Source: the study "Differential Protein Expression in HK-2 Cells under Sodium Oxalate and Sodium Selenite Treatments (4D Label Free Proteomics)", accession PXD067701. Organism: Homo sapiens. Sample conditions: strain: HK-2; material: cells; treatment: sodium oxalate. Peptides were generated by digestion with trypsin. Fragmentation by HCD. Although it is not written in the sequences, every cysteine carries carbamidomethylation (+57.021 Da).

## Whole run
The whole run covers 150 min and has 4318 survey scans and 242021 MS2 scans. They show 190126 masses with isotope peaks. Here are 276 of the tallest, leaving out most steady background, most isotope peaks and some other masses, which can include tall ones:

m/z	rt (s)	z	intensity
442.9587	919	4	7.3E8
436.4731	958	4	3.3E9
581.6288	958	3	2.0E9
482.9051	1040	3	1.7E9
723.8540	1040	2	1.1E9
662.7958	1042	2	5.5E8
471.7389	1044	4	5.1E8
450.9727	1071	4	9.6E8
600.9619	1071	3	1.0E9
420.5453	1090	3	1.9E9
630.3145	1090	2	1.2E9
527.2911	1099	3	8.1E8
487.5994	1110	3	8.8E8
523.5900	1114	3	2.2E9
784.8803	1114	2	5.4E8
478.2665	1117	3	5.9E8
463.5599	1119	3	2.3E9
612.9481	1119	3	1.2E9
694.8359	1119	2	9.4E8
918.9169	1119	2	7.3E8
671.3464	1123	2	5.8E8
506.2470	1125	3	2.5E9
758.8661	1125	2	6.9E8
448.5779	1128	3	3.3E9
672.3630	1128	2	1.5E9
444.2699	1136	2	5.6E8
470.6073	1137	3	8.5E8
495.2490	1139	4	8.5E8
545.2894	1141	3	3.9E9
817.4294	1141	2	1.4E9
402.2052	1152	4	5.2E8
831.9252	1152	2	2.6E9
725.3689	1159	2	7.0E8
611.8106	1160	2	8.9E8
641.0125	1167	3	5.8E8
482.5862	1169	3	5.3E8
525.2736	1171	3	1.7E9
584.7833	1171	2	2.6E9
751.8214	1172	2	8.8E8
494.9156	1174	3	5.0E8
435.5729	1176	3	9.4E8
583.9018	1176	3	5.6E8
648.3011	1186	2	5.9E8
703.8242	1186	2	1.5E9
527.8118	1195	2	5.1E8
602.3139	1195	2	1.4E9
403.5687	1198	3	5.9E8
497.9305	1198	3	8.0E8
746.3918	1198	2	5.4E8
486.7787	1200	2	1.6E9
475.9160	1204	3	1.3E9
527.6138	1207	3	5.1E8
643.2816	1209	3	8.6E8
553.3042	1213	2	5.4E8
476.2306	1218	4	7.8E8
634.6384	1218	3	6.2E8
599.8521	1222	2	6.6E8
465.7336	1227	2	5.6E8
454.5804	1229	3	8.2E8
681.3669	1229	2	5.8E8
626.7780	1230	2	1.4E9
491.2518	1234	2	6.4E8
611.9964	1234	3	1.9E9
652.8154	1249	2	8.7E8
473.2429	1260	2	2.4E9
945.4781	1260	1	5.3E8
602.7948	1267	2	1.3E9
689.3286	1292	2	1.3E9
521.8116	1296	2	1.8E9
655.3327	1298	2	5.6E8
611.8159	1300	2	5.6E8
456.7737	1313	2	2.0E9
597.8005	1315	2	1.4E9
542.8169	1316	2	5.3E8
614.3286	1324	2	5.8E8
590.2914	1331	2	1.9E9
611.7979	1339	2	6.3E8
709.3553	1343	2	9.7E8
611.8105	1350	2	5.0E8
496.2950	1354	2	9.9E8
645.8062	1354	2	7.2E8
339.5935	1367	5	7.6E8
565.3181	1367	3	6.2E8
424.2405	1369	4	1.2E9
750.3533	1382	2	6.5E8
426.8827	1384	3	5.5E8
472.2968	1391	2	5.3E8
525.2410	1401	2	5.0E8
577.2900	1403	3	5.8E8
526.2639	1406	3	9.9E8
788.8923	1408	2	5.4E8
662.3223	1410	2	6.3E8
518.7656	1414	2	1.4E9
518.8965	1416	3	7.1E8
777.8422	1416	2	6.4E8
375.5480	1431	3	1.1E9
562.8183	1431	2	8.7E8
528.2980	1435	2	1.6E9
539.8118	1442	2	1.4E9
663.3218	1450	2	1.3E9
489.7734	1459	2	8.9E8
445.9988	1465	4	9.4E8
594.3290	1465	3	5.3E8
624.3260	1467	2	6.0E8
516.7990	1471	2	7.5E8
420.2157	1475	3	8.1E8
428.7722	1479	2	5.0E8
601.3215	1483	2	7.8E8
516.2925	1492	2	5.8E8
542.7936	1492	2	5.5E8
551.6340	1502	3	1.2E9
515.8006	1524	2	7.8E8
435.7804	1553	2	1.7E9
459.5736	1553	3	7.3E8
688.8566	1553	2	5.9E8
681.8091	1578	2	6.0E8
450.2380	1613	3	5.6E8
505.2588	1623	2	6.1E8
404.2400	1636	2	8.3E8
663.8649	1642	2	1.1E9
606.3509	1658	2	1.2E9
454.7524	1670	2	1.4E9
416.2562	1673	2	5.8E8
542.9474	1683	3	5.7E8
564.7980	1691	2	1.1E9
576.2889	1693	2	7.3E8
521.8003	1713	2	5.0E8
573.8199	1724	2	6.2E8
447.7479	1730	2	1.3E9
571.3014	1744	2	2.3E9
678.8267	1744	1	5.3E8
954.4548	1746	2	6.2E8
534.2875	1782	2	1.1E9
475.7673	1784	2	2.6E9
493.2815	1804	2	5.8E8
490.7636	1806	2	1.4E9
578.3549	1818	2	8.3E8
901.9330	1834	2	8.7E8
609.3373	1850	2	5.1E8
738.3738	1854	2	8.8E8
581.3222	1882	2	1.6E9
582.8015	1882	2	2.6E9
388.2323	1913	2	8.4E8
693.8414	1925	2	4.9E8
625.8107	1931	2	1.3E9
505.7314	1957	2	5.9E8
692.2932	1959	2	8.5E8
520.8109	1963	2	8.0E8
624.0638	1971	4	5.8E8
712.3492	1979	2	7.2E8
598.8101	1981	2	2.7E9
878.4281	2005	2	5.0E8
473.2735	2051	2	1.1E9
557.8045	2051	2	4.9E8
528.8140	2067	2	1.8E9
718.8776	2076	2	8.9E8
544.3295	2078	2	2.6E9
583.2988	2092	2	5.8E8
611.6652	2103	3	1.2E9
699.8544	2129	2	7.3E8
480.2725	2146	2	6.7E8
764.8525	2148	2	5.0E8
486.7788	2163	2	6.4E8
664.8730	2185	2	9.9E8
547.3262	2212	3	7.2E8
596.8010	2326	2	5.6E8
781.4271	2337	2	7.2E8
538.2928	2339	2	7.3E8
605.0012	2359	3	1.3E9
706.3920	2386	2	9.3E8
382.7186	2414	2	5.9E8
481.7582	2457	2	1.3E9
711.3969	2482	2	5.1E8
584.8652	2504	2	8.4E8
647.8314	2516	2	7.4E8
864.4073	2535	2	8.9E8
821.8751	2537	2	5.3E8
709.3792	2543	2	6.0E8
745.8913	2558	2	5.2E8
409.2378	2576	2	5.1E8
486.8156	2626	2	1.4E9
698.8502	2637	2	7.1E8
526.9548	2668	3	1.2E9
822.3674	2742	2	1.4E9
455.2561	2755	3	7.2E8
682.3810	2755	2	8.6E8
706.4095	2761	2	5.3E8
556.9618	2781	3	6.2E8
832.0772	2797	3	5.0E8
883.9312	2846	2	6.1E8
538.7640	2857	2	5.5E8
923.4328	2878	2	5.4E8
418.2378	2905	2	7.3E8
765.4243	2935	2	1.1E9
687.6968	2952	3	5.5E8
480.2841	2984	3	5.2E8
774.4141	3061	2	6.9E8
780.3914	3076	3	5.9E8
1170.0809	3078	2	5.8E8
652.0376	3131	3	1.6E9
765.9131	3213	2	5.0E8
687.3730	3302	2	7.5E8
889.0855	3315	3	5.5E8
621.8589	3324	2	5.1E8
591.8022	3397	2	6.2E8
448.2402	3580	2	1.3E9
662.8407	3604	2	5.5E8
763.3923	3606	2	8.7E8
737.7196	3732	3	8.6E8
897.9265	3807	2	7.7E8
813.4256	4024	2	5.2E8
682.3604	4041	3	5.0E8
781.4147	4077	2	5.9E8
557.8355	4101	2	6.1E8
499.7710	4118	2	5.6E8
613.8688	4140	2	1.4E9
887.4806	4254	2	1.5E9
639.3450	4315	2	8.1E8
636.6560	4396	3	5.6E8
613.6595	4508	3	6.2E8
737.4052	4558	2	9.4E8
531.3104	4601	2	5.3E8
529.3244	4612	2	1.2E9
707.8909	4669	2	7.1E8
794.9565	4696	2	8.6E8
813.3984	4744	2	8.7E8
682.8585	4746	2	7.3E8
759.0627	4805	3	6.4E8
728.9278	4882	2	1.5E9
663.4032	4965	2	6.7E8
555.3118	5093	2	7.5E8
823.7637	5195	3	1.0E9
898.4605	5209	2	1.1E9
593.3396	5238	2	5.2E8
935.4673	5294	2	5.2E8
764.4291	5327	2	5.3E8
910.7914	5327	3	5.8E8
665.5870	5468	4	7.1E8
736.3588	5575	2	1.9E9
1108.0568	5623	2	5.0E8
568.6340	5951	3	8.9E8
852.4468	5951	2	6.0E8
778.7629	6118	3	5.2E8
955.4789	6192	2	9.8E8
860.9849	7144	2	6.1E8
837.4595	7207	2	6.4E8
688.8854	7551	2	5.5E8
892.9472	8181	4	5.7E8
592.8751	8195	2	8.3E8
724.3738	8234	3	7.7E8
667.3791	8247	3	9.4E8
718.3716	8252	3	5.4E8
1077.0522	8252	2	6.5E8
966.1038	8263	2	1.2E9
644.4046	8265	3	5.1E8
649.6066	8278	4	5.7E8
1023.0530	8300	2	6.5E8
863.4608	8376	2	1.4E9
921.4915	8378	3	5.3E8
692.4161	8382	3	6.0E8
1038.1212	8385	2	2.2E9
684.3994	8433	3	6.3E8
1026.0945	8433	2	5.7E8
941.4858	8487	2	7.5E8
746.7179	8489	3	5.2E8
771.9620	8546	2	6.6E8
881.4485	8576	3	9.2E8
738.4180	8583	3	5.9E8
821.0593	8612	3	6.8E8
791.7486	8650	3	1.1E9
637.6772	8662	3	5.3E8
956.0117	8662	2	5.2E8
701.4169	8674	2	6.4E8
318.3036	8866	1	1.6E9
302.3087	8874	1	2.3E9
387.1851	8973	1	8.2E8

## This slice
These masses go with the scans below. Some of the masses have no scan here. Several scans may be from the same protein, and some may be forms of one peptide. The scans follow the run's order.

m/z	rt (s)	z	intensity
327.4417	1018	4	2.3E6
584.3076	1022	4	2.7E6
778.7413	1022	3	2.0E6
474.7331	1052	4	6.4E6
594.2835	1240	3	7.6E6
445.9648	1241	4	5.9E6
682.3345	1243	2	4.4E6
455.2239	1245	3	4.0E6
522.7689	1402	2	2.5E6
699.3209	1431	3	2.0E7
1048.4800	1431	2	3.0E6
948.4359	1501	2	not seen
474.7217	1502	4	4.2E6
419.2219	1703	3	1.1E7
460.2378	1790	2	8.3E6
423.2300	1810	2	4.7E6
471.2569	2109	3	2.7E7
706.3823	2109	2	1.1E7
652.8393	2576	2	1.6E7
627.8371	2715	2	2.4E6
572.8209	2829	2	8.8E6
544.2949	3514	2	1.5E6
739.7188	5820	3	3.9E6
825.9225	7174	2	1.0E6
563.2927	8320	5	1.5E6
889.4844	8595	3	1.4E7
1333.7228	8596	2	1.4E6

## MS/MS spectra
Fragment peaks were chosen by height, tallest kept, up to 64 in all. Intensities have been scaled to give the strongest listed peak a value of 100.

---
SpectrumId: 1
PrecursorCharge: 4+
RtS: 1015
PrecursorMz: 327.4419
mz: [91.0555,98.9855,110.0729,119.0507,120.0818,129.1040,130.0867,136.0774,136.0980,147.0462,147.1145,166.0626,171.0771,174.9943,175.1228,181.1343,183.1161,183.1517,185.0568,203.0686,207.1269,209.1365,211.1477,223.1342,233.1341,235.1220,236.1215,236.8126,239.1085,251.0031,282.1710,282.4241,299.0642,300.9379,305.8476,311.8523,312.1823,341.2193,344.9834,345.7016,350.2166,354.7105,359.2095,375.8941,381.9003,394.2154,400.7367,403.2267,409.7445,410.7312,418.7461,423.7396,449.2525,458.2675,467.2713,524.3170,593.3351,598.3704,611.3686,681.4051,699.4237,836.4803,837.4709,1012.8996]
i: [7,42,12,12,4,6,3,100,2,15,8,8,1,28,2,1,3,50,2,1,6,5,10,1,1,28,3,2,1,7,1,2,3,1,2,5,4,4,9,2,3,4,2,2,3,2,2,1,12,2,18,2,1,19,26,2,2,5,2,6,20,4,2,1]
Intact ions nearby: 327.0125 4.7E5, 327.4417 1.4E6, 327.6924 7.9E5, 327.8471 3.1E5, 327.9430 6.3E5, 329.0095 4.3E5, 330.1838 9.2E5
Proposed sequence: YPIPHTTRPPK (high)
From: Peripheral plasma membrane protein CASK (CASK, O14936)
Peak annotations: {"imm Y": 136.0774, "int PI-CO": 183.1517, "int PH": 235.1220, "y8++": 467.2713, "y6": 699.4237, "y8-H2O++": 458.2675, "y7++": 418.7461, "imm H": 110.0729, "y7-H2O++": 409.7445, "int PI": 211.1477, "y1": 147.1145, "int PH-CO": 207.1269, "y1-H2O": 129.1040, "y6-H2O": 681.4051, "y5": 598.3704, "y8+++": 311.8523, "y7": 836.4803, "y3": 341.2193, "y1-NH3": 130.0867, "y10+++": 381.9003, "y6++": 350.2166, "int TTR": 359.2095, "int IPHT": 449.2525, "a2": 233.1341}

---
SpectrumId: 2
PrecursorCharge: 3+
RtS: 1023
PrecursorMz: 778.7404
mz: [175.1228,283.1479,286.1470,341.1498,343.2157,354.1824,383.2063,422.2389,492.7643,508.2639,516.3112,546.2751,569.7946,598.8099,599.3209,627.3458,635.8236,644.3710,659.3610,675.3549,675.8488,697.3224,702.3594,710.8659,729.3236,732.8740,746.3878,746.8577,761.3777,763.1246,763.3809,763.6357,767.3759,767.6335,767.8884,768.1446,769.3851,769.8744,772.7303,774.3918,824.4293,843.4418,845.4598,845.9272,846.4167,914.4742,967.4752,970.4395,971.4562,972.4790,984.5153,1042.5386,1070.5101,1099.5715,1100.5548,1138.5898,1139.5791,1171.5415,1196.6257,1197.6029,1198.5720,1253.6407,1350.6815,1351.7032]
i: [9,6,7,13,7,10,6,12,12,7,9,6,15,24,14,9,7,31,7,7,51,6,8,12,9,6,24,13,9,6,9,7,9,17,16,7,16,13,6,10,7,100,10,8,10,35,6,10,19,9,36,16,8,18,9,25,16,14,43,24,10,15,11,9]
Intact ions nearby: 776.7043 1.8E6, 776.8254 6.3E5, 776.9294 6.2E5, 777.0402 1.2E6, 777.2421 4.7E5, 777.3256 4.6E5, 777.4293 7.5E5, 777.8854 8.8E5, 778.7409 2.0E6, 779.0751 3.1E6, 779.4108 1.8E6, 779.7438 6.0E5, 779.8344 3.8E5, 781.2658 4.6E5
Proposed sequence: KHHLQPENPGPGGAAPSLEQNR (fairly high)
From: Ribosomal RNA processing protein 1 homolog B (RRP1B, Q14684)
Peak annotations: {"y7": 843.4418, "y14++": 675.8488, "y12": 1196.6257, "b8": 984.5153, "y8": 914.4742, "b5": 644.3710, "b10": 1138.5898, "y6": 746.3878, "y12++": 598.8099, "y11": 1099.5715, "y10": 1042.5386, "y13": 1253.6407, "b10++": 569.7946, "int PEN": 341.1498, "b14++": 710.8659, "b8++": 492.7643, "y14": 1350.6815, "int PGGAA": 354.1824, "b5-NH3": 627.3458, "b4": 516.3112, "y1": 175.1228, "y17++": 845.9272, "b14-NH3++": 702.3594, "b13++": 675.3549, "y5": 659.3610, "y15++": 732.8740, "b8-NH3": 967.4752, "y4": 546.2751, "precursor-H2O+++": 772.7303}

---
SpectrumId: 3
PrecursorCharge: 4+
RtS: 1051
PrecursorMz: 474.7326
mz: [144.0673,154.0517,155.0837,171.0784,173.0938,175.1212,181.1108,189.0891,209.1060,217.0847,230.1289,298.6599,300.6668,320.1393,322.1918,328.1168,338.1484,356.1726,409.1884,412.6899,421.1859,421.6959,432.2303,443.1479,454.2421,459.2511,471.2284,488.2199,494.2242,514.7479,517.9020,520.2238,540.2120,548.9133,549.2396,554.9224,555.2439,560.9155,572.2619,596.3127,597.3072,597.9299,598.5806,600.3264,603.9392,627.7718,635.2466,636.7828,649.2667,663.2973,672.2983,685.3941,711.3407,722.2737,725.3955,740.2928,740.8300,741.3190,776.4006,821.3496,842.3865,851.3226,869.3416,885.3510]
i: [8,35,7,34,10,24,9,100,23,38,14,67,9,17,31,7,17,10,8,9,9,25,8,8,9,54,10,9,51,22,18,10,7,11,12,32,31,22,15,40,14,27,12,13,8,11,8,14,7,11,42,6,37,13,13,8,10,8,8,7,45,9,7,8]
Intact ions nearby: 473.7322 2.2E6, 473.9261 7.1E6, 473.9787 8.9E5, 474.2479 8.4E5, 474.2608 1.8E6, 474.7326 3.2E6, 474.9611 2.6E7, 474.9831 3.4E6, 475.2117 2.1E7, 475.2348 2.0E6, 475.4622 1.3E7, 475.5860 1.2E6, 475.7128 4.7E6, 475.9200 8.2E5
Proposed sequence: KRPDEVPDDDEPAGPMK (low)
From: Neuroplastin (NPTN, Q9Y639), if the peptide is right
Peak annotations: {"y7-H2O": 711.3407, "y6": 600.3264, "b6": 725.3955, "y7-H2O++": 356.1726, "y6++": 300.6668, "y4": 432.2303}

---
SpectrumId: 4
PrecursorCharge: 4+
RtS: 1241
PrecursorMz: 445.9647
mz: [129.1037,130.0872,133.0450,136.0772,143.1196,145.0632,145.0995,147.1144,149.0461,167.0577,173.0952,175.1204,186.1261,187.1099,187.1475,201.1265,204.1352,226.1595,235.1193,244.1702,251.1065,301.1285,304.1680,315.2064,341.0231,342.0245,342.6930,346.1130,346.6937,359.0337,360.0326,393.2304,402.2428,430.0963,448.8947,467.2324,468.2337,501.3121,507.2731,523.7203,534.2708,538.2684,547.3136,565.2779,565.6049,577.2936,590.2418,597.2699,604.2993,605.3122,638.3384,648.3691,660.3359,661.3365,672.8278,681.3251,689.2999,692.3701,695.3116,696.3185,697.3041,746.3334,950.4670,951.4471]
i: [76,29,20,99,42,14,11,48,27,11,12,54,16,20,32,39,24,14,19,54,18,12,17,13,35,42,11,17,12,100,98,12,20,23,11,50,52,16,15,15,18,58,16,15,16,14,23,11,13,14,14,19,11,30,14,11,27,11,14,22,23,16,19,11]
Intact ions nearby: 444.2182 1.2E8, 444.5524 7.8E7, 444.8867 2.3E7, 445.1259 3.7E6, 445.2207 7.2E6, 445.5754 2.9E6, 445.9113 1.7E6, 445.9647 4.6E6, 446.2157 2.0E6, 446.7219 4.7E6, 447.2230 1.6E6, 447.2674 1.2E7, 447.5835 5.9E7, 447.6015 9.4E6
Proposed sequence: SGEYHCVYHFVSAPK (high)
From: Neuroplastin (NPTN, Q9Y639)
Peak annotations: {"imm Y": 136.0772, "y1-H2O": 129.1037, "y2": 244.1702, "y1": 147.1144, "y1-NH3": 130.0872, "imm C(cam)": 133.0450, "y4": 402.2428, "y6": 648.3691, "y5": 501.3121, "y14+++": 565.2779, "b2": 145.0632, "y11++": 672.8278, "y2-H2O": 226.1595, "y10++": 604.2993, "y3": 315.2064, "y7++": 393.2304, "y11+++": 448.8947}

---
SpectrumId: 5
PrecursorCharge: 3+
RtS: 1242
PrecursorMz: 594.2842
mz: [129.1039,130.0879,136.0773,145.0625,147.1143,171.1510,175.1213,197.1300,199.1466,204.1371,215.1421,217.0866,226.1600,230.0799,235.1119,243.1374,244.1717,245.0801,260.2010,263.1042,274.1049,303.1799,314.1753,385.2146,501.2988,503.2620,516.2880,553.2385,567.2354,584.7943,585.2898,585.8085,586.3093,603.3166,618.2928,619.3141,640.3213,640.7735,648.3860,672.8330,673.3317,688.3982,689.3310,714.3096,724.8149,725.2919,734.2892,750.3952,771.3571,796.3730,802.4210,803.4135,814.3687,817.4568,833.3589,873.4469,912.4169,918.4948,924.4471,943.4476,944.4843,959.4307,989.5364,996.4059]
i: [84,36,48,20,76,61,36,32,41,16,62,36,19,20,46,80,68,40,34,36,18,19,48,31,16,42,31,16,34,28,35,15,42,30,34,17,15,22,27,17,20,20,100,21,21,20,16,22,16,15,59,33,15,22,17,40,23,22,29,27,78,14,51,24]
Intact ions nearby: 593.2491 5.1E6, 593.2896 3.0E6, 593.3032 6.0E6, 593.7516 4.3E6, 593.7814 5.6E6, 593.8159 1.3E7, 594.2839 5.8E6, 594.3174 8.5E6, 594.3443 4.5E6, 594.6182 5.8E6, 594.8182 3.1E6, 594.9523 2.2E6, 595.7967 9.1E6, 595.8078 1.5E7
The same neutral mass as scan 4, at another charge and at about the same time. Recurring here: that scan's b2, y1, y2 and y11++.
Proposed sequence: SGEYHCVYHFVSAPK (high)
From: Neuroplastin (NPTN, Q9Y639)
Peak annotations: {"y1-H2O": 129.1039, "y1": 147.1143, "y2": 244.1717, "imm Y": 136.0773, "y1-NH3": 130.0879, "b9++": 567.2354, "y4-NH3": 385.2146, "y6": 648.3860, "b8": 996.4059, "b10++": 640.7735, "b12-H2O++": 724.8149, "b2": 145.0625, "y11++ iso1": 673.3317, "b3": 274.1049, "y11++": 672.8330, "y5": 501.2988}

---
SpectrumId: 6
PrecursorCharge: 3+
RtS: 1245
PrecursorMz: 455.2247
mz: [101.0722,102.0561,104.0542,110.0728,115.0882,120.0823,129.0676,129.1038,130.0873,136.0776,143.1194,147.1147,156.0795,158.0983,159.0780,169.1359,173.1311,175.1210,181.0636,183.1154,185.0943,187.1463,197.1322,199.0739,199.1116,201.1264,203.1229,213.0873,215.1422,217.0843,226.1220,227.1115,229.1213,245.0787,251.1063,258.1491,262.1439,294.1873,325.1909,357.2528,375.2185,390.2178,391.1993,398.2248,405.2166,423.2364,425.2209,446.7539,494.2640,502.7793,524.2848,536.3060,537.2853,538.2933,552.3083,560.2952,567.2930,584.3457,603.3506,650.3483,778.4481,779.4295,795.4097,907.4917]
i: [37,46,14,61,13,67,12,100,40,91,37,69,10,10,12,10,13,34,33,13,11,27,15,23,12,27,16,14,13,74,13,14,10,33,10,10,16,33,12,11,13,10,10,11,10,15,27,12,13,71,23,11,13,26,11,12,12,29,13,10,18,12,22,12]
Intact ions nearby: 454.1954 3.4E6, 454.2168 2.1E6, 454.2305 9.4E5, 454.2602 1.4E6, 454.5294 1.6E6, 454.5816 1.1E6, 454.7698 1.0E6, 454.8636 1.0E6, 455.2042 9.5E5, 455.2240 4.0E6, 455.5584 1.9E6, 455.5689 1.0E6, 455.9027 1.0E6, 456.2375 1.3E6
Proposed sequence: DEDPENKIEFK (high)
From: Protein Red (IK, Q13123)
Peak annotations: {"y1-H2O": 129.1038, "a2": 217.0843, "y8++": 502.7793, "y1": 147.1147, "imm F": 120.0823, "imm E": 102.0561, "y1-NH3": 130.0873, "b2": 245.0787, "y2": 294.1873, "y6": 778.4481, "y8-NH3++": 494.2640, "y7": 907.4917, "y9++": 560.2952, "y4": 536.3060, "y3-H2O": 405.2166}

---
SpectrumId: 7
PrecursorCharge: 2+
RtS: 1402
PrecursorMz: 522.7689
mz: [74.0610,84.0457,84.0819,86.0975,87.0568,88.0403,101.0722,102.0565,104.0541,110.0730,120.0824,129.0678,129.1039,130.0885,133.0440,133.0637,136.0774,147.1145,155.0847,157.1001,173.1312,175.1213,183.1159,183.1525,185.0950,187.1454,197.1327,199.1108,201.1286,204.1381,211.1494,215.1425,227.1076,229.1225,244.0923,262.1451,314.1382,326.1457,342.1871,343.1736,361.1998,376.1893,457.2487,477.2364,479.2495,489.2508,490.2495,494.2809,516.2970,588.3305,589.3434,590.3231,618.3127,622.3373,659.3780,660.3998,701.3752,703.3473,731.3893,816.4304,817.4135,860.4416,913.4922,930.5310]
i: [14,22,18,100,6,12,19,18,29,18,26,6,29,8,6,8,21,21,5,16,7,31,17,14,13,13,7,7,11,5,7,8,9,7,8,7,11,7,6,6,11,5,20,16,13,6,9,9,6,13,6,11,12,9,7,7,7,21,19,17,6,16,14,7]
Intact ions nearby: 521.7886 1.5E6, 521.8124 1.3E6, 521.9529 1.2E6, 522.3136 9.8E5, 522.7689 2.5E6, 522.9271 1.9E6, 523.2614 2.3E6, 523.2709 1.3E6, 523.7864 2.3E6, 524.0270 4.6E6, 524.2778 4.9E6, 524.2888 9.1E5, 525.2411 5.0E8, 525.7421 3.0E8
Proposed sequence: SPELQEWR (high)
From: Peripheral plasma membrane protein CASK (CASK, O14936) (or a close relative)
Peak annotations: {"imm L/I": 86.0975, "y1": 175.1213, "imm E-H2O": 84.0457, "imm Q": 101.0722, "y5": 731.3893, "imm E": 102.0565, "a2": 157.1001, "y6": 860.4416, "y7++": 479.2495, "b2": 185.0950, "y4": 618.3127, "y2": 361.1998, "b3": 314.1382, "y3": 490.2495}

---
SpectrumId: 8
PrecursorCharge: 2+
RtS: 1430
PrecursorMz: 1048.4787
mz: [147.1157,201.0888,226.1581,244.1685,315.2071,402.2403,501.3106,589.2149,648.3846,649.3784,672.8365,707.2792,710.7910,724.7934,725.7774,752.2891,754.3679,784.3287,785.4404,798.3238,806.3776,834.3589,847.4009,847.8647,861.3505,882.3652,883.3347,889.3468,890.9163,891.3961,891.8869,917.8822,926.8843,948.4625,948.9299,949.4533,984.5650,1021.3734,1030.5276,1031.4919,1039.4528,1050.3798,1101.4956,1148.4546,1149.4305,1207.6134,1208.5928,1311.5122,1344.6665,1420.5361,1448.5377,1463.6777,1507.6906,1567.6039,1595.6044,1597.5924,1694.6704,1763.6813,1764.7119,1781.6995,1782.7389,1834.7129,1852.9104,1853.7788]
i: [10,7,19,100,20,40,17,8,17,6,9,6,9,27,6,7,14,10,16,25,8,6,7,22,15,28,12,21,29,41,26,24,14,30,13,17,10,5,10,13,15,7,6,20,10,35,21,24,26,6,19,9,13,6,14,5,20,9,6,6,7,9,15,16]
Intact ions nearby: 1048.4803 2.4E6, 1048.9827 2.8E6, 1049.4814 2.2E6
Compared with scan 5, this peptide measures about 315.11 Da heavier. Shared peaks include scan 5's y1, y2, y5, y6 and y11++. Moved by the same mass, divided by the ion's charge: scan 5's b3 to 589.2149 (b6 here), b8 to 1311.5122 (b11 here), b9++ to 724.7934 (b12++ here), b10++ to 798.3238 (b13++ here).
Proposed sequence: AEDSGEYHCVYHFVSAPK (high)
From: Neuroplastin (NPTN, Q9Y639)
Peak annotations: {"y2": 244.1685, "y4": 402.2403, "y10": 1207.6134, "y15++": 890.9163, "b15-H2O++": 882.3652, "b12++": 724.7934, "y11": 1344.6665, "b13++": 798.3238, "b11": 1311.5122, "b16-H2O++": 917.8822, "b14++": 847.8647, "b8": 889.3468, "b10": 1148.4546, "y3": 315.2071, "y2-H2O": 226.1581, "y6": 648.3846, "y5": 501.3106, "y7": 785.4404, "precursor-H2O++": 1039.4528, "a8": 861.3505, "y12++": 754.3679, "b16++": 926.8843, "y1": 147.1157, "y9-NH3": 1030.5276, "y11++": 672.8365, "b6": 589.2149, "y14++": 847.4009, "b2": 201.0888, "b7": 752.2891}

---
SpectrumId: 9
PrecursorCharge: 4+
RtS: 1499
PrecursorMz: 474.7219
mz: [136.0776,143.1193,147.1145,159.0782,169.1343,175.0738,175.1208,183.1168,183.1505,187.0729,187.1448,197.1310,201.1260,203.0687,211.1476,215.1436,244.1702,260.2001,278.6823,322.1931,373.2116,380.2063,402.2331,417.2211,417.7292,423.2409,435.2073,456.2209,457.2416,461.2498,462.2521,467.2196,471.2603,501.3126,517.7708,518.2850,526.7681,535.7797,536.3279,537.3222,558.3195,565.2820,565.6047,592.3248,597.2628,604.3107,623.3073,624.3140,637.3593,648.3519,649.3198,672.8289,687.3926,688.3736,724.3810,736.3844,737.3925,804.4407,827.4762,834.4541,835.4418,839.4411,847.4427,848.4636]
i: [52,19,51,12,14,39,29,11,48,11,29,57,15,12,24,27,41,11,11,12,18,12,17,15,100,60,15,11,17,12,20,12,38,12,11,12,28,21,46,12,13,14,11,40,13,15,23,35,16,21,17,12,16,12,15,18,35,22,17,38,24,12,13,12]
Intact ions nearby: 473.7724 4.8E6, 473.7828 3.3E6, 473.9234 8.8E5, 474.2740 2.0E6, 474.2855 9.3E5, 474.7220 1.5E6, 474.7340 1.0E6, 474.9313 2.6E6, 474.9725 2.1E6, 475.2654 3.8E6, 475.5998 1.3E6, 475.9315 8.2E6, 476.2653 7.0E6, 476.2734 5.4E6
Against scan 5, this peptide measures about 115.03 Da heavier. The peaks in common include scan 5's y1, y2 and y11++.
Proposed sequence: DSGEYHCVYHFVSAPK (medium)
From: Neuroplastin (NPTN, Q9Y639), if the peptide is right
Peak annotations: {"imm Y": 136.0776, "y1": 147.1145, "y2": 244.1702, "a2": 175.0738, "y4": 402.2331, "y10++": 604.3107, "y14+++": 565.2820, "b2": 203.0687, "y11++": 672.8289, "y5": 501.3126}

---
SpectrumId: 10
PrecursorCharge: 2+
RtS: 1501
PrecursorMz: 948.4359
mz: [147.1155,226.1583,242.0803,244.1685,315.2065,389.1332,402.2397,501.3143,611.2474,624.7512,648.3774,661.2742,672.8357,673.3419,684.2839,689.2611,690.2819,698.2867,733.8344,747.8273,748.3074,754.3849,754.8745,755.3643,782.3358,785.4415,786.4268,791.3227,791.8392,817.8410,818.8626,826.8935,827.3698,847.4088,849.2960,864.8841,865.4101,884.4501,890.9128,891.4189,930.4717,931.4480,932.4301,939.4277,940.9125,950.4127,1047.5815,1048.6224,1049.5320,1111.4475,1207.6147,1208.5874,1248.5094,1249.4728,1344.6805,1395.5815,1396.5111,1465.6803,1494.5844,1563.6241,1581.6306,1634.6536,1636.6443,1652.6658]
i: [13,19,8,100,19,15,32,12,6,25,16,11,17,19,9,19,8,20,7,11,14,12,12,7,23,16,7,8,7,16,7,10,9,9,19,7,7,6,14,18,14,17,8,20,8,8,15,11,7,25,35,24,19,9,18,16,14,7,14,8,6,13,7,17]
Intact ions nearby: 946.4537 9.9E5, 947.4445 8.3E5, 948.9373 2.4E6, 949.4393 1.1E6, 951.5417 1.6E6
Against scan 5, the neutral mass is about 115.03 Da heavier. Shared peaks include scan 5's y1, y2, y6 and y11++. Moved by the same mass, divided by the ion's charge: that scan's b3 to 389.1332 (b4 here), b8 to 1111.4475 (b9 here), b9++ to 624.7512 (b10++ here), b10++ to 698.2867 (b11++ here).
Proposed sequence: DSGEYHCVYHFVSAPK (high)
From: Neuroplastin (NPTN, Q9Y639)
Peak annotations: {"y2": 244.1685, "y10": 1207.6147, "y4": 402.2397, "b10++": 624.7512, "b9": 1111.4475, "b13-H2O++": 782.3358, "precursor-H2O++": 939.4277, "b11++": 698.2867, "b6": 689.2611, "y3": 315.2065, "y11++ iso1": 673.3419, "b10": 1248.5094, "b7": 849.2960, "y2-H2O": 226.1583, "y15++ iso1": 891.4189, "y11": 1344.6805, "y11++": 672.8357, "b14": 1652.6658, "b11": 1395.5815, "y6": 648.3774, "b14-H2O++": 817.8410, "y7": 785.4415, "y9": 1047.5815, "b4": 389.1332, "b12": 1494.5844, "y15++": 890.9128, "y8-H2O": 930.4717, "b14-H2O": 1634.6536, "y1": 147.1155, "y5": 501.3143, "y12++": 754.3849, "b12++": 747.8273, "y14++": 847.4088, "b13-H2O": 1563.6241, "b13++": 791.3227, "b3-H2O": 242.0803, "b13": 1581.6306}

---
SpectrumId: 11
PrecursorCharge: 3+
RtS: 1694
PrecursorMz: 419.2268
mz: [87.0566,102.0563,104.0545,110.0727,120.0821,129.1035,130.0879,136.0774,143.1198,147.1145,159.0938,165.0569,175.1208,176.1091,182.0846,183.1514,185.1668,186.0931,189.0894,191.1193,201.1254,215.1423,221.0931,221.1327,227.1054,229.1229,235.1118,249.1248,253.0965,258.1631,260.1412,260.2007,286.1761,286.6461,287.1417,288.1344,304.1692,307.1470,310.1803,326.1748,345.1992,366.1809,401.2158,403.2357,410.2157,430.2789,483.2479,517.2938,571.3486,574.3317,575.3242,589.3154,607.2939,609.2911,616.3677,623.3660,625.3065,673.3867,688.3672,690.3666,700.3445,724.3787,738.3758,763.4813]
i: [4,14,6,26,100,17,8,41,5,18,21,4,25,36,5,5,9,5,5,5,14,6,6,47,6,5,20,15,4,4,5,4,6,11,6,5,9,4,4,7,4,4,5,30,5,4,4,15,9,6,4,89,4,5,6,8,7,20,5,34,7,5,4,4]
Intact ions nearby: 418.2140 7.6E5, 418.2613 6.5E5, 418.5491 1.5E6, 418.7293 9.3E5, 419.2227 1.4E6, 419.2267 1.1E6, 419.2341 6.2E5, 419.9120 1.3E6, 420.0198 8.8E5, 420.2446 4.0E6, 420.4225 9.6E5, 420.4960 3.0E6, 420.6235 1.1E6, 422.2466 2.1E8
Proposed sequence: not identified

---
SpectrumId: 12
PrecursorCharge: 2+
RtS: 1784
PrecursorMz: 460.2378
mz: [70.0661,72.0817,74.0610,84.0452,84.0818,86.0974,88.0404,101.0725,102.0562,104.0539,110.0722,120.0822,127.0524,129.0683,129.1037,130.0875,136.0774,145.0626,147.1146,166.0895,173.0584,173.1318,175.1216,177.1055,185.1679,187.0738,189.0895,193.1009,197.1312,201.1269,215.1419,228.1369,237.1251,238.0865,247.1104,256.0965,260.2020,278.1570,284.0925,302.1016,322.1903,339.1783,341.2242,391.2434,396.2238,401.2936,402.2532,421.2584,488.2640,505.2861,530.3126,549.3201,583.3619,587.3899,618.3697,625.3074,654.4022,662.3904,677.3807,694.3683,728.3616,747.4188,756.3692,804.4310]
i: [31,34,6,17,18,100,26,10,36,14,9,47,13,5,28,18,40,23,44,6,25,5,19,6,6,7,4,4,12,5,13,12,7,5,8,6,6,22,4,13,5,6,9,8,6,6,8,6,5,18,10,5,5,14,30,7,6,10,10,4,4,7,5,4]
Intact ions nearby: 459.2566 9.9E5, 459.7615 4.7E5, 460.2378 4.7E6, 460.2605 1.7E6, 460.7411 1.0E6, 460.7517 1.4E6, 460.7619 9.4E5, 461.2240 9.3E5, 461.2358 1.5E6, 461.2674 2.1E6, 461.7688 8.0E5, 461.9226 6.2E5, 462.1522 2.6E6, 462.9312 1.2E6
Proposed sequence: DGELNLMK (high)
From: FACT complex subunit SPT16 (SUPT16H, Q9Y5B9)
Peak annotations: {"imm L/I": 86.0974, "y1": 147.1146, "imm E": 102.0562, "y5": 618.3697, "y1-H2O": 129.1037, "a1": 88.0404, "b2": 173.0584, "a2": 145.0626, "y2": 278.1570, "y1-NH3": 130.0875, "imm K-NH3": 84.0818, "y4": 505.2861, "imm E-H2O": 84.0452, "imm M": 104.0539, "b3": 302.1016, "int LNL": 341.2242, "y3": 391.2434, "y6": 747.4188, "y4-NH3": 488.2640, "b3-H2O": 284.0925, "y7": 804.4310}

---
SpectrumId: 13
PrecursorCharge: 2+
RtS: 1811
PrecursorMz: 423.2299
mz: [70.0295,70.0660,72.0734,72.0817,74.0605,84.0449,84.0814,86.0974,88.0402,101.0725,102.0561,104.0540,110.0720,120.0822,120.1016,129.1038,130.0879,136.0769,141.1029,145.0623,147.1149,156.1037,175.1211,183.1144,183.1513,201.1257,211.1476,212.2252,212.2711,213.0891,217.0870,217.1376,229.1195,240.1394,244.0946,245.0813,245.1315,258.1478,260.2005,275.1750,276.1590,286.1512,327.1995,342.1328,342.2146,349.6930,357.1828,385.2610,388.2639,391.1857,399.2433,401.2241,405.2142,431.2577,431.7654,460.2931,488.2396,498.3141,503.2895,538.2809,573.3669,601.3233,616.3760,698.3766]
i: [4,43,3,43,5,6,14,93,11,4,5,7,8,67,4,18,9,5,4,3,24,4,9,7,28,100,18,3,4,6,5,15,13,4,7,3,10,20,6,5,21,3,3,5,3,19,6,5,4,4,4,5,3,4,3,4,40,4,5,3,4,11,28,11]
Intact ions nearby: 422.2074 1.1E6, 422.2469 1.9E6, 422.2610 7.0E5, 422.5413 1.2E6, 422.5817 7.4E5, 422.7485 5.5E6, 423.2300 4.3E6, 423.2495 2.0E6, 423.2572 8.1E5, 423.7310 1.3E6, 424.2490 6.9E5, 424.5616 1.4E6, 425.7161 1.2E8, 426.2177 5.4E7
Proposed sequence: FPLPDEK (high)
From: 26S proteasome regulatory subunit 4 (PSMC1, P62191)
Peak annotations: {"imm L/I": 86.0974, "imm F": 120.0822, "imm P": 70.0660, "y4": 488.2396, "int PL-CO": 183.1513, "y1": 147.1149, "y2": 276.1590, "y2-H2O": 258.1478, "y6++": 349.6930, "y1-H2O": 129.1038, "int PL": 211.1476, "a2": 217.1376, "imm K-NH3": 84.0814, "y6": 698.3766, "imm D": 88.0402, "y5": 601.3233, "b2": 245.1315, "y1-NH3": 130.0879, "imm E-H2O": 84.0449, "int PD": 213.0891, "int PDE": 342.1328, "imm E": 102.0561, "y3": 391.1857, "int DE": 245.0813}

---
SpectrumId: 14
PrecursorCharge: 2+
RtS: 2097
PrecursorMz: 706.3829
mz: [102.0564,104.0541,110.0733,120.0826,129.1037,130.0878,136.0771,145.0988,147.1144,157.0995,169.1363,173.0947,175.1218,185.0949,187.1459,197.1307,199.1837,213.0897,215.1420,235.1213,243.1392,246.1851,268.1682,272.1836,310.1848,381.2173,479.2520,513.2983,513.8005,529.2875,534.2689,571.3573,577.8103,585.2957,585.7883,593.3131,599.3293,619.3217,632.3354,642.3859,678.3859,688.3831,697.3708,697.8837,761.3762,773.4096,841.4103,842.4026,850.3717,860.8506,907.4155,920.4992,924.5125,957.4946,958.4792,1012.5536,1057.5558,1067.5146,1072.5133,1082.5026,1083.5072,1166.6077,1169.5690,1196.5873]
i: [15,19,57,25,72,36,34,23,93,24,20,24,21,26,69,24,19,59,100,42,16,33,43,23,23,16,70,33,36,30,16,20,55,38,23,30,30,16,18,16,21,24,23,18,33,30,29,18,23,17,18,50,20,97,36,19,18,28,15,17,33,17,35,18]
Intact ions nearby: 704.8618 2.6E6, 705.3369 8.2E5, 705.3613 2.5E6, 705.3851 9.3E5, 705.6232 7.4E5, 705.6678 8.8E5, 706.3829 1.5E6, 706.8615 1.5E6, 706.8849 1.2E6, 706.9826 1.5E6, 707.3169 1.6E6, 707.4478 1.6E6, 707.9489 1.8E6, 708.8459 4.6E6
Proposed sequence: VGTPHFMAPEVVK (high)
From: Peripheral plasma membrane protein CASK (CASK, O14936)
Peak annotations: {"y1": 147.1144, "a2": 129.1037, "imm H": 110.0733, "y10++": 577.8103, "y8": 920.4992, "y1-NH3": 130.0878, "y2": 246.1851, "y9++": 529.2875, "b8": 841.4103, "b10": 1067.5146, "imm F": 120.0826, "b2": 157.0995, "precursor-H2O++": 697.3708, "y5": 571.3573, "imm M": 104.0541, "y9": 1057.5558, "y11-H2O++": 619.3217, "y6": 642.3859, "imm E": 102.0564}

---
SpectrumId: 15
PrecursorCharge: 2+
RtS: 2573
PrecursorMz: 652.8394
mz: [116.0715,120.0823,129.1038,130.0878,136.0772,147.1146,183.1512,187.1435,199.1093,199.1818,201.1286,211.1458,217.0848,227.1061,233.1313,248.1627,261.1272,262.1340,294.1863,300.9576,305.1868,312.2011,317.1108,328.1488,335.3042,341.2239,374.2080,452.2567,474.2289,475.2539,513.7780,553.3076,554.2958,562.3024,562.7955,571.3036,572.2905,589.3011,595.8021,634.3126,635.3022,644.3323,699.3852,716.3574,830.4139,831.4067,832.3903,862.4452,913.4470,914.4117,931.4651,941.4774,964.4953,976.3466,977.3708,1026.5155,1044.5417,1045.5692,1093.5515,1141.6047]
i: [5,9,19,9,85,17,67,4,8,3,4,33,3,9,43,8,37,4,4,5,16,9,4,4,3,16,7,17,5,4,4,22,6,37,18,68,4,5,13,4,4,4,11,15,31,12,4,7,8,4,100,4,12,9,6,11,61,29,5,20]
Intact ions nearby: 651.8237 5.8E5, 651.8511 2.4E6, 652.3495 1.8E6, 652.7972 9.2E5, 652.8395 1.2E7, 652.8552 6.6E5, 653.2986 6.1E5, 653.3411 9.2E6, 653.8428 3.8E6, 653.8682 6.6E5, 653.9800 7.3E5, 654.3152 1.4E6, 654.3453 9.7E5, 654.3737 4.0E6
Proposed sequence: YPLTNYTFGTK (high)
From: Cleavage and polyadenylation specificity factor subunit 5 (NUDT21, O43809)
Peak annotations: {"y8": 931.4651, "imm Y": 136.0772, "y10++": 571.3036, "int PL-CO": 183.1512, "y9": 1044.5417, "a2": 233.1313, "b2": 261.1272, "y10-H2O++": 562.3024, "int PL": 211.1458, "y7": 830.4139, "y5": 553.3076, "y10": 1141.6047, "y1-H2O": 129.1038, "y10-NH3++": 562.7955, "y1": 147.1146, "y4": 452.2567, "y3": 305.1868, "y6": 716.3574, "y1-NH3": 130.0878, "imm F": 120.0823, "y2": 248.1627, "y8-H2O": 913.4470, "b3": 374.2080, "b5": 589.3011, "b4": 475.2539, "precursor-NH3++": 644.3323, "y9-H2O++": 513.7780}

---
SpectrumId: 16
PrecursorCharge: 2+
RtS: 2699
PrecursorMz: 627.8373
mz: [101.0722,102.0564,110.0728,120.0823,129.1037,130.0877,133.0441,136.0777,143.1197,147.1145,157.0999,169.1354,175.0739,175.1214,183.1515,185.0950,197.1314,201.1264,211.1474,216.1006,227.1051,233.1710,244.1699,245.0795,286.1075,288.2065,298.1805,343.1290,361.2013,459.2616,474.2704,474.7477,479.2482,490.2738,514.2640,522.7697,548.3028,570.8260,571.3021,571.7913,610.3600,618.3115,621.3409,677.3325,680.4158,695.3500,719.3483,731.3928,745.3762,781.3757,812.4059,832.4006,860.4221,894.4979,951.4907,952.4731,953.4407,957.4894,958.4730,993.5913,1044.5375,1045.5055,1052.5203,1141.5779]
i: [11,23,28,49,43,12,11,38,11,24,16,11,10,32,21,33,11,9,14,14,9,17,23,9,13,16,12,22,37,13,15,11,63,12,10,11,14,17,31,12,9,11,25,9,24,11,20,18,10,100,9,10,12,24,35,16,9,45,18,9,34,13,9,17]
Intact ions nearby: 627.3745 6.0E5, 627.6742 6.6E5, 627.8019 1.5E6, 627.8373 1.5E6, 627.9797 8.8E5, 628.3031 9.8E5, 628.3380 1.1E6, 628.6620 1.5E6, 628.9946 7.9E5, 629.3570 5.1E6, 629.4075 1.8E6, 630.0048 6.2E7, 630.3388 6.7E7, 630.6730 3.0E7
Compared with scan 7, this peptide measures about 210.14 Da heavier. Shared peaks include scan 7's y1, y2, y4, y5 and y7++.
Proposed sequence: IPSPELQEWR (high)
From: Peripheral plasma membrane protein CASK (CASK, O14936) (or a close relative)
Peak annotations: {"y7++": 479.2482, "y7": 957.4894, "y2": 361.2013, "y8": 1044.5375, "y1": 175.1214, "imm E": 102.0564, "a2": 183.1515, "y5": 731.3928, "y9": 1141.5779, "b2": 211.1474, "b3": 298.1805, "y4": 618.3115, "y8++": 522.7697, "imm Q": 101.0722}

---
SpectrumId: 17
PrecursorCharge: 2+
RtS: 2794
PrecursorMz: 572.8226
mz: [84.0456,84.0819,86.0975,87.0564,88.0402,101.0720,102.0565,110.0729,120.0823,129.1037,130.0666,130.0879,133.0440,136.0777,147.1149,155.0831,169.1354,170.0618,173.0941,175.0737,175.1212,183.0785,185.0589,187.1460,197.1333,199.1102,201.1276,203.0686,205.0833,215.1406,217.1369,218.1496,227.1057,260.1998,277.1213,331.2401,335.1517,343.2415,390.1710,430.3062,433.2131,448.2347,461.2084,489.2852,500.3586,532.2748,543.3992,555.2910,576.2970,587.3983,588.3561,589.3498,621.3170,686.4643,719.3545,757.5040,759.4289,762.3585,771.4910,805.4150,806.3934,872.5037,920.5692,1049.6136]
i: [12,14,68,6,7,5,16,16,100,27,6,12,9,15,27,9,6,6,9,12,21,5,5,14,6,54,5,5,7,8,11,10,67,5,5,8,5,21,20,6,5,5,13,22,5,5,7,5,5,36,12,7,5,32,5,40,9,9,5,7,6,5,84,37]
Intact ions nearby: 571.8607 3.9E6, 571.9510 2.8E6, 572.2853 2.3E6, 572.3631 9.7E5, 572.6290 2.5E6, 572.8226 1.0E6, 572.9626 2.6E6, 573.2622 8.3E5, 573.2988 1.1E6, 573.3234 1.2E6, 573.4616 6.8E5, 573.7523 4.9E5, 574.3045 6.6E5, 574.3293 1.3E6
Proposed sequence: DSGNDIIVLAK (fairly high)
From: Catenin alpha-1 (CTNNA1, P35221) (or a close relative)
Peak annotations: {"imm L/I": 86.0975, "y1": 147.1149, "y1-H2O": 129.1037, "imm K-NH3": 84.0819, "y1-NH3": 130.0879, "a2": 175.0737, "y2": 218.1496, "y3": 331.2401, "y5": 543.3992, "a1": 88.0402, "imm N": 87.0564, "y4": 430.3062, "b2-H2O": 185.0589, "b2": 203.0686, "y7": 771.4910, "y2-NH3": 201.1276}

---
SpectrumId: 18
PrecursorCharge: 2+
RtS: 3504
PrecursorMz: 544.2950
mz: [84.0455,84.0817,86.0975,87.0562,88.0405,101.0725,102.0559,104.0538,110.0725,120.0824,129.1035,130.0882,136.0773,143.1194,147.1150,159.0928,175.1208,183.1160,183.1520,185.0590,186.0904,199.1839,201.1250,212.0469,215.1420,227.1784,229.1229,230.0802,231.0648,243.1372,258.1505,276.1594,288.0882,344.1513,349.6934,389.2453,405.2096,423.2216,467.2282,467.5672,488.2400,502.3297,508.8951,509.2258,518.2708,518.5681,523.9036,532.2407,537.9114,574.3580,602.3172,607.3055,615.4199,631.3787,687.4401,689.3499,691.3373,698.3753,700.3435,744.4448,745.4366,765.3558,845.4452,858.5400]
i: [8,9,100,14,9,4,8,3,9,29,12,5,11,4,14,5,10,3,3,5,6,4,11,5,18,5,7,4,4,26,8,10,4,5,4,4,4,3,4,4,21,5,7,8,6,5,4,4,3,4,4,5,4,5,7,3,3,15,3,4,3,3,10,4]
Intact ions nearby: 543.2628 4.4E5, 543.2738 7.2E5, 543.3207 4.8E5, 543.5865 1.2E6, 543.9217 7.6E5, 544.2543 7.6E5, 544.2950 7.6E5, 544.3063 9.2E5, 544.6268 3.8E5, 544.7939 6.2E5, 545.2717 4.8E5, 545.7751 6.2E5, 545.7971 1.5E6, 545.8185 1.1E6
Relative to scan 13, the neutral mass is about 242.13 Da heavier. Shared peaks include that scan's y1, y2, y4, y6 and y6++.
Proposed sequence: IEFPLPDEK (fairly high)
From: 26S proteasome regulatory subunit 4 (PSMC1, P62191)
Peak annotations: {"imm L/I": 86.0975, "imm F": 120.0824, "b2": 243.1372, "y4": 488.2400, "a2": 215.1420, "y6": 698.3753, "y1": 147.1150, "y1-H2O": 129.1035, "y7": 845.4452, "y2": 276.1594, "imm D": 88.0405, "imm K-NH3": 84.0817, "y2-H2O": 258.1505, "imm E": 102.0559, "imm E-H2O": 84.0455, "y1-NH3": 130.0882, "y6++": 349.6934, "y7++": 423.2216}

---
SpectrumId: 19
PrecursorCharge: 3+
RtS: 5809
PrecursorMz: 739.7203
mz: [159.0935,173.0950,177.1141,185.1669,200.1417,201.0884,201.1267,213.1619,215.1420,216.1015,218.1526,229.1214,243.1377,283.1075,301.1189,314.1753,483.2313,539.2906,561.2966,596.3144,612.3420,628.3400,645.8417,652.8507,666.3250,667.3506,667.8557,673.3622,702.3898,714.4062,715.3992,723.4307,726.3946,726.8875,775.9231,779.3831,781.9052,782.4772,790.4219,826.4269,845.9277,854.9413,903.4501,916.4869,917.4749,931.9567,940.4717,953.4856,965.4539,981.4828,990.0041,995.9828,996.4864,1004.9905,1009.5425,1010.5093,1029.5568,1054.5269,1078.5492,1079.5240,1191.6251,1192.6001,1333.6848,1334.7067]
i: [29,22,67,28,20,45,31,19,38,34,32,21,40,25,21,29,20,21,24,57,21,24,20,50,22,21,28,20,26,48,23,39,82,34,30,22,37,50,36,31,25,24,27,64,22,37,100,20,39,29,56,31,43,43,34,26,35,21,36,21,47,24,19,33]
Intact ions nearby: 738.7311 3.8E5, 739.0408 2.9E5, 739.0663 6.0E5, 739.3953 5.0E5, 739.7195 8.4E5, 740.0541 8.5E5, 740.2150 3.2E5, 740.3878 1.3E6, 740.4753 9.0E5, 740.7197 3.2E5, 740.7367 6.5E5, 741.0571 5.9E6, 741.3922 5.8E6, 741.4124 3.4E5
Proposed sequence: none found

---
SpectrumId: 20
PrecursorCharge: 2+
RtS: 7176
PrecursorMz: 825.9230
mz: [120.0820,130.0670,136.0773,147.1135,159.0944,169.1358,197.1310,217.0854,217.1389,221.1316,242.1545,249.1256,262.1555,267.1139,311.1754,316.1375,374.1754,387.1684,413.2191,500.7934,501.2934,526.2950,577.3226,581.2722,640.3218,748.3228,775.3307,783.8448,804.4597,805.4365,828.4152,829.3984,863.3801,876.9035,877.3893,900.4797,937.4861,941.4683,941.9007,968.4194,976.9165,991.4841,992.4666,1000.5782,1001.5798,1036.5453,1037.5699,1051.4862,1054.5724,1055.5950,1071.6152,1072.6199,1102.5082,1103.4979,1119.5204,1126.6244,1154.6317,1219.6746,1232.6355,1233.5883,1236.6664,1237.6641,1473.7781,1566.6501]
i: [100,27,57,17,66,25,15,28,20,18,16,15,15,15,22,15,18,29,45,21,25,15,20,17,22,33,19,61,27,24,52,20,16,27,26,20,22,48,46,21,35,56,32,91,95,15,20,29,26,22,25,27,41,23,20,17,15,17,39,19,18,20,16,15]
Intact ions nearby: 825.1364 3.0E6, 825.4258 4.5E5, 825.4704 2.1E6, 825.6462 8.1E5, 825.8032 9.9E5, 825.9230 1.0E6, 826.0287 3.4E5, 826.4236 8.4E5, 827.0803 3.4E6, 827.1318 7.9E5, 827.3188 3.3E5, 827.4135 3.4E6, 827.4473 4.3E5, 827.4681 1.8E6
Proposed sequence: no reliable match

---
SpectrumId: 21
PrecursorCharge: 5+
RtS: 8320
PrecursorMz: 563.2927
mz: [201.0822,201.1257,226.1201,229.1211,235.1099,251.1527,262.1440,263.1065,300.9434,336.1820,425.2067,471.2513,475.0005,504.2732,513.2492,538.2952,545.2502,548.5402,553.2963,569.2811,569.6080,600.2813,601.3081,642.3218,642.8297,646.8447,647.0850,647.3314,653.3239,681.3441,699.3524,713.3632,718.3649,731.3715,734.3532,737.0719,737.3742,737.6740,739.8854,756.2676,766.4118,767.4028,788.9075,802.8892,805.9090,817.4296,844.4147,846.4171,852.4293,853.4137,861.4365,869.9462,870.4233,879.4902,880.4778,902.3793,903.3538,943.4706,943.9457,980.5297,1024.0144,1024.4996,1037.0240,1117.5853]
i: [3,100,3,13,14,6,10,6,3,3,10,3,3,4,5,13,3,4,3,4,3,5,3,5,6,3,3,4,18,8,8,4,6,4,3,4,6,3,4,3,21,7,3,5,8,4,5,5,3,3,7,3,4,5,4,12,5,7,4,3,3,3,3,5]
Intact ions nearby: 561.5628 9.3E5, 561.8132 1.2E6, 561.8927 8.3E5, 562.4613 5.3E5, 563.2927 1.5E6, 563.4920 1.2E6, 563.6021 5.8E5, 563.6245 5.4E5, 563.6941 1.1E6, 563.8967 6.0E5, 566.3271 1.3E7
Proposed sequence: DLDFLHSVFQDQHLHTLLDLYDK (high)
From: Peripheral plasma membrane protein CASK (CASK, O14936)
Peak annotations: {"a2": 201.1257, "y6": 766.4118, "y5": 653.3239, "int DF-CO": 235.1099, "b2": 229.1211, "y4": 538.2952, "y3": 425.2067, "y2": 262.1440, "y13++": 805.9090, "y15++": 943.4706, "y14-NH3++": 861.4365, "int LH": 251.1527, "int DF": 263.1065, "int DFLH": 513.2492, "y7": 879.4902, "y9": 1117.5853, "y12-NH3++": 739.8854, "b17++": 1024.0144, "y8": 980.5297, "y14++": 869.9462}

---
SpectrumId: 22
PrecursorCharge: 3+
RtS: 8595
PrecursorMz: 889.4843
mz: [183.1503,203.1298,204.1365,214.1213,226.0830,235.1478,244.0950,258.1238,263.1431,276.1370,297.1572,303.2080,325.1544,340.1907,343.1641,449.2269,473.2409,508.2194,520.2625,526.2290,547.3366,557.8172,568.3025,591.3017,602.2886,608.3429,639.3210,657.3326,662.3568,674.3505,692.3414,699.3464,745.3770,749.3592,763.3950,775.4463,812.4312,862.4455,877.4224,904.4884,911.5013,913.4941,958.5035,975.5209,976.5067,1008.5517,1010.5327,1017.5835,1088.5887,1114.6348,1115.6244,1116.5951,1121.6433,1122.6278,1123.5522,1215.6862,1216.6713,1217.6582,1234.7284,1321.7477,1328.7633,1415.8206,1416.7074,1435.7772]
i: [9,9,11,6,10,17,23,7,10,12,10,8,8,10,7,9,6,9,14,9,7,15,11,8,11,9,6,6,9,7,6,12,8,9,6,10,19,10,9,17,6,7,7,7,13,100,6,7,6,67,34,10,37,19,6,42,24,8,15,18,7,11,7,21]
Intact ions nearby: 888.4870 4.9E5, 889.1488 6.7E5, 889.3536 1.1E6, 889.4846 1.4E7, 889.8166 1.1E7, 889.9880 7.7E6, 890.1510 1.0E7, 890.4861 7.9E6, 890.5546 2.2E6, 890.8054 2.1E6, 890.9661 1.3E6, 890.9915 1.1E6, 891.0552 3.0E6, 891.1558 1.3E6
Proposed sequence: YVWAATAGGVFQSITPIEIDMIVGK (high)
From: Profilin-2 (PFN2, P35080)
Peak annotations: {"y10": 1114.6348, "y11": 1215.6862, "y8": 904.4884, "a2": 235.1478, "y10++": 557.8172, "b4": 520.2625, "b10": 976.5067, "int PIEIDM": 699.3464, "y2": 204.1365, "y13": 1415.8206, "int PIEID": 568.3025, "b2": 263.1431, "y7": 775.4463, "int PIE": 340.1907, "y6": 662.3568, "y11++": 608.3429, "b3": 449.2269, "b9": 877.4224, "y3": 303.2080, "b5": 591.3017, "b7-H2O": 745.3770, "y5": 547.3366, "b10-H2O": 958.5035, "b6-H2O": 674.3505, "y9": 1017.5835, "y12": 1328.7633, "b6": 692.3414, "int GGV": 214.1213, "b7": 763.3950, "b11": 1123.5522}
Probably mixed in: ENVNSLLPVFEEFLK, 2+, precursor 889.49. Ions: b2 244.0950, b3 343.1641, b6 657.3326, y6 812.4312, y7 911.5013, y8 1008.5517, y9 1121.6433, y10 1234.7284, y11 1321.7477

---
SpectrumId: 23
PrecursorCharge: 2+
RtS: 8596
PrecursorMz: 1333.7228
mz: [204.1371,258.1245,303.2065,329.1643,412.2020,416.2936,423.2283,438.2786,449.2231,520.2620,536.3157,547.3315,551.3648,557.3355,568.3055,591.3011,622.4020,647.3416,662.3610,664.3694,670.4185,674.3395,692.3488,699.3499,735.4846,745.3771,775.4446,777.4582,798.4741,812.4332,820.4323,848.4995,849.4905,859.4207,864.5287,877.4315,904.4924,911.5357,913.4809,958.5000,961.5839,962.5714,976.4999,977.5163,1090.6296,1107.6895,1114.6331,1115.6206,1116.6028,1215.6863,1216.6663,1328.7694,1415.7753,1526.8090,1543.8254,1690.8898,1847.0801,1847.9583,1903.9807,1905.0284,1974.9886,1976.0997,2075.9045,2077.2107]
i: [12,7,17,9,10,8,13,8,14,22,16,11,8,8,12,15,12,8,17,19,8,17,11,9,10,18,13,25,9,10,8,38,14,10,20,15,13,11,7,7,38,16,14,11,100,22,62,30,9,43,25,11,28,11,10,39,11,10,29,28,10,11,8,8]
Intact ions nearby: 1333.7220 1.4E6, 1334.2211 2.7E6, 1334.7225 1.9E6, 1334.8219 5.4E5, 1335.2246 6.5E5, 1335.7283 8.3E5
The same neutral mass as scan 22, at another charge and at about the same time. The peaks in common include scan 22's y3, y5, y6, y7, y8, y10, y11 and y12.
Proposed sequence: YVWAATAGGVFQSITPIEIDMIVGK (high)
From: Profilin-2 (PFN2, P35080)
Peak annotations: {"y10": 1114.6331, "y11": 1215.6863, "b4": 520.2620, "b7-H2O": 745.3771, "y3": 303.2065, "b6-H2O": 674.3395, "y6": 662.3610, "b5": 591.3011, "b9": 877.4315, "b3": 449.2231, "b10": 976.4999, "y8": 904.4924, "y7": 775.4446, "y2": 204.1371, "int PIEID": 568.3055, "y5": 547.3315, "y12": 1328.7694, "b6": 692.3488, "b9-H2O": 859.4207, "int PIEIDM": 699.3499, "int WAA": 329.1643, "y4": 416.2936, "b10-H2O": 958.5000}

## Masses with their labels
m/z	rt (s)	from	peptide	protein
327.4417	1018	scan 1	YPIPHTTRPPK	CASK
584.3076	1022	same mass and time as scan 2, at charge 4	KHHLQPENPGPGGAAPSLEQNR	RRP1B
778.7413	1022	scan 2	KHHLQPENPGPGGAAPSLEQNR	RRP1B
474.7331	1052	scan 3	KRPDEVPDDDEPAGPMK (uncertain)	NPTN, if the peptide is right
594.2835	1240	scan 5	SGEYHCVYHFVSAPK	NPTN
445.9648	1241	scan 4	SGEYHCVYHFVSAPK	NPTN
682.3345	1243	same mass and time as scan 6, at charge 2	DEDPENKIEFK	IK
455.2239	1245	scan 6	DEDPENKIEFK	IK
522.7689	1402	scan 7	SPELQEWR	CASK (or a close relative)
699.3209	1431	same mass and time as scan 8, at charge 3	AEDSGEYHCVYHFVSAPK	NPTN
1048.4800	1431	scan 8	AEDSGEYHCVYHFVSAPK	NPTN
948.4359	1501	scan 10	DSGEYHCVYHFVSAPK	NPTN
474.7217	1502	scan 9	DSGEYHCVYHFVSAPK (uncertain)	NPTN, if the peptide is right
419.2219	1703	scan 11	no label	-
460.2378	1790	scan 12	DGELNLMK	SUPT16H
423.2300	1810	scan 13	FPLPDEK	PSMC1
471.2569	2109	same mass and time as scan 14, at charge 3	VGTPHFMAPEVVK	CASK
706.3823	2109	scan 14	VGTPHFMAPEVVK	CASK
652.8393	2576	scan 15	YPLTNYTFGTK	NUDT21
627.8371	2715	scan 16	IPSPELQEWR	CASK (or a close relative)
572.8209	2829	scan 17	DSGNDIIVLAK	CTNNA1 (or a close relative)
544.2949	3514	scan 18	IEFPLPDEK	PSMC1
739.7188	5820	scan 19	no label	-
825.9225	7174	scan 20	no label	-
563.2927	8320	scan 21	DLDFLHSVFQDQHLHTLLDLYDK	CASK
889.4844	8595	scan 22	YVWAATAGGVFQSITPIEIDMIVGK	PFN2
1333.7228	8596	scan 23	YVWAATAGGVFQSITPIEIDMIVGK	PFN2

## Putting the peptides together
- Scans 1, 7, 14, 16 and 21: 5 peptides of Peripheral plasma membrane protein CASK (CASK, O14936). These scans cover residues 180-192, 367-389, 672-681 and 769-779 of its 926 residues. 2 of the peptides could also come from a close relative.
- Scans 4, 5, 8 and 10: 3 peptides of Neuroplastin (NPTN, Q9Y639). These scans cover residues 210-227 of its 398 residues. Scans 3 and 9 may belong here too.
- Scans 13 and 18: 2 peptides of 26S proteasome regulatory subunit 4 (PSMC1, P62191). These scans cover residues 351-359 of its 440 residues.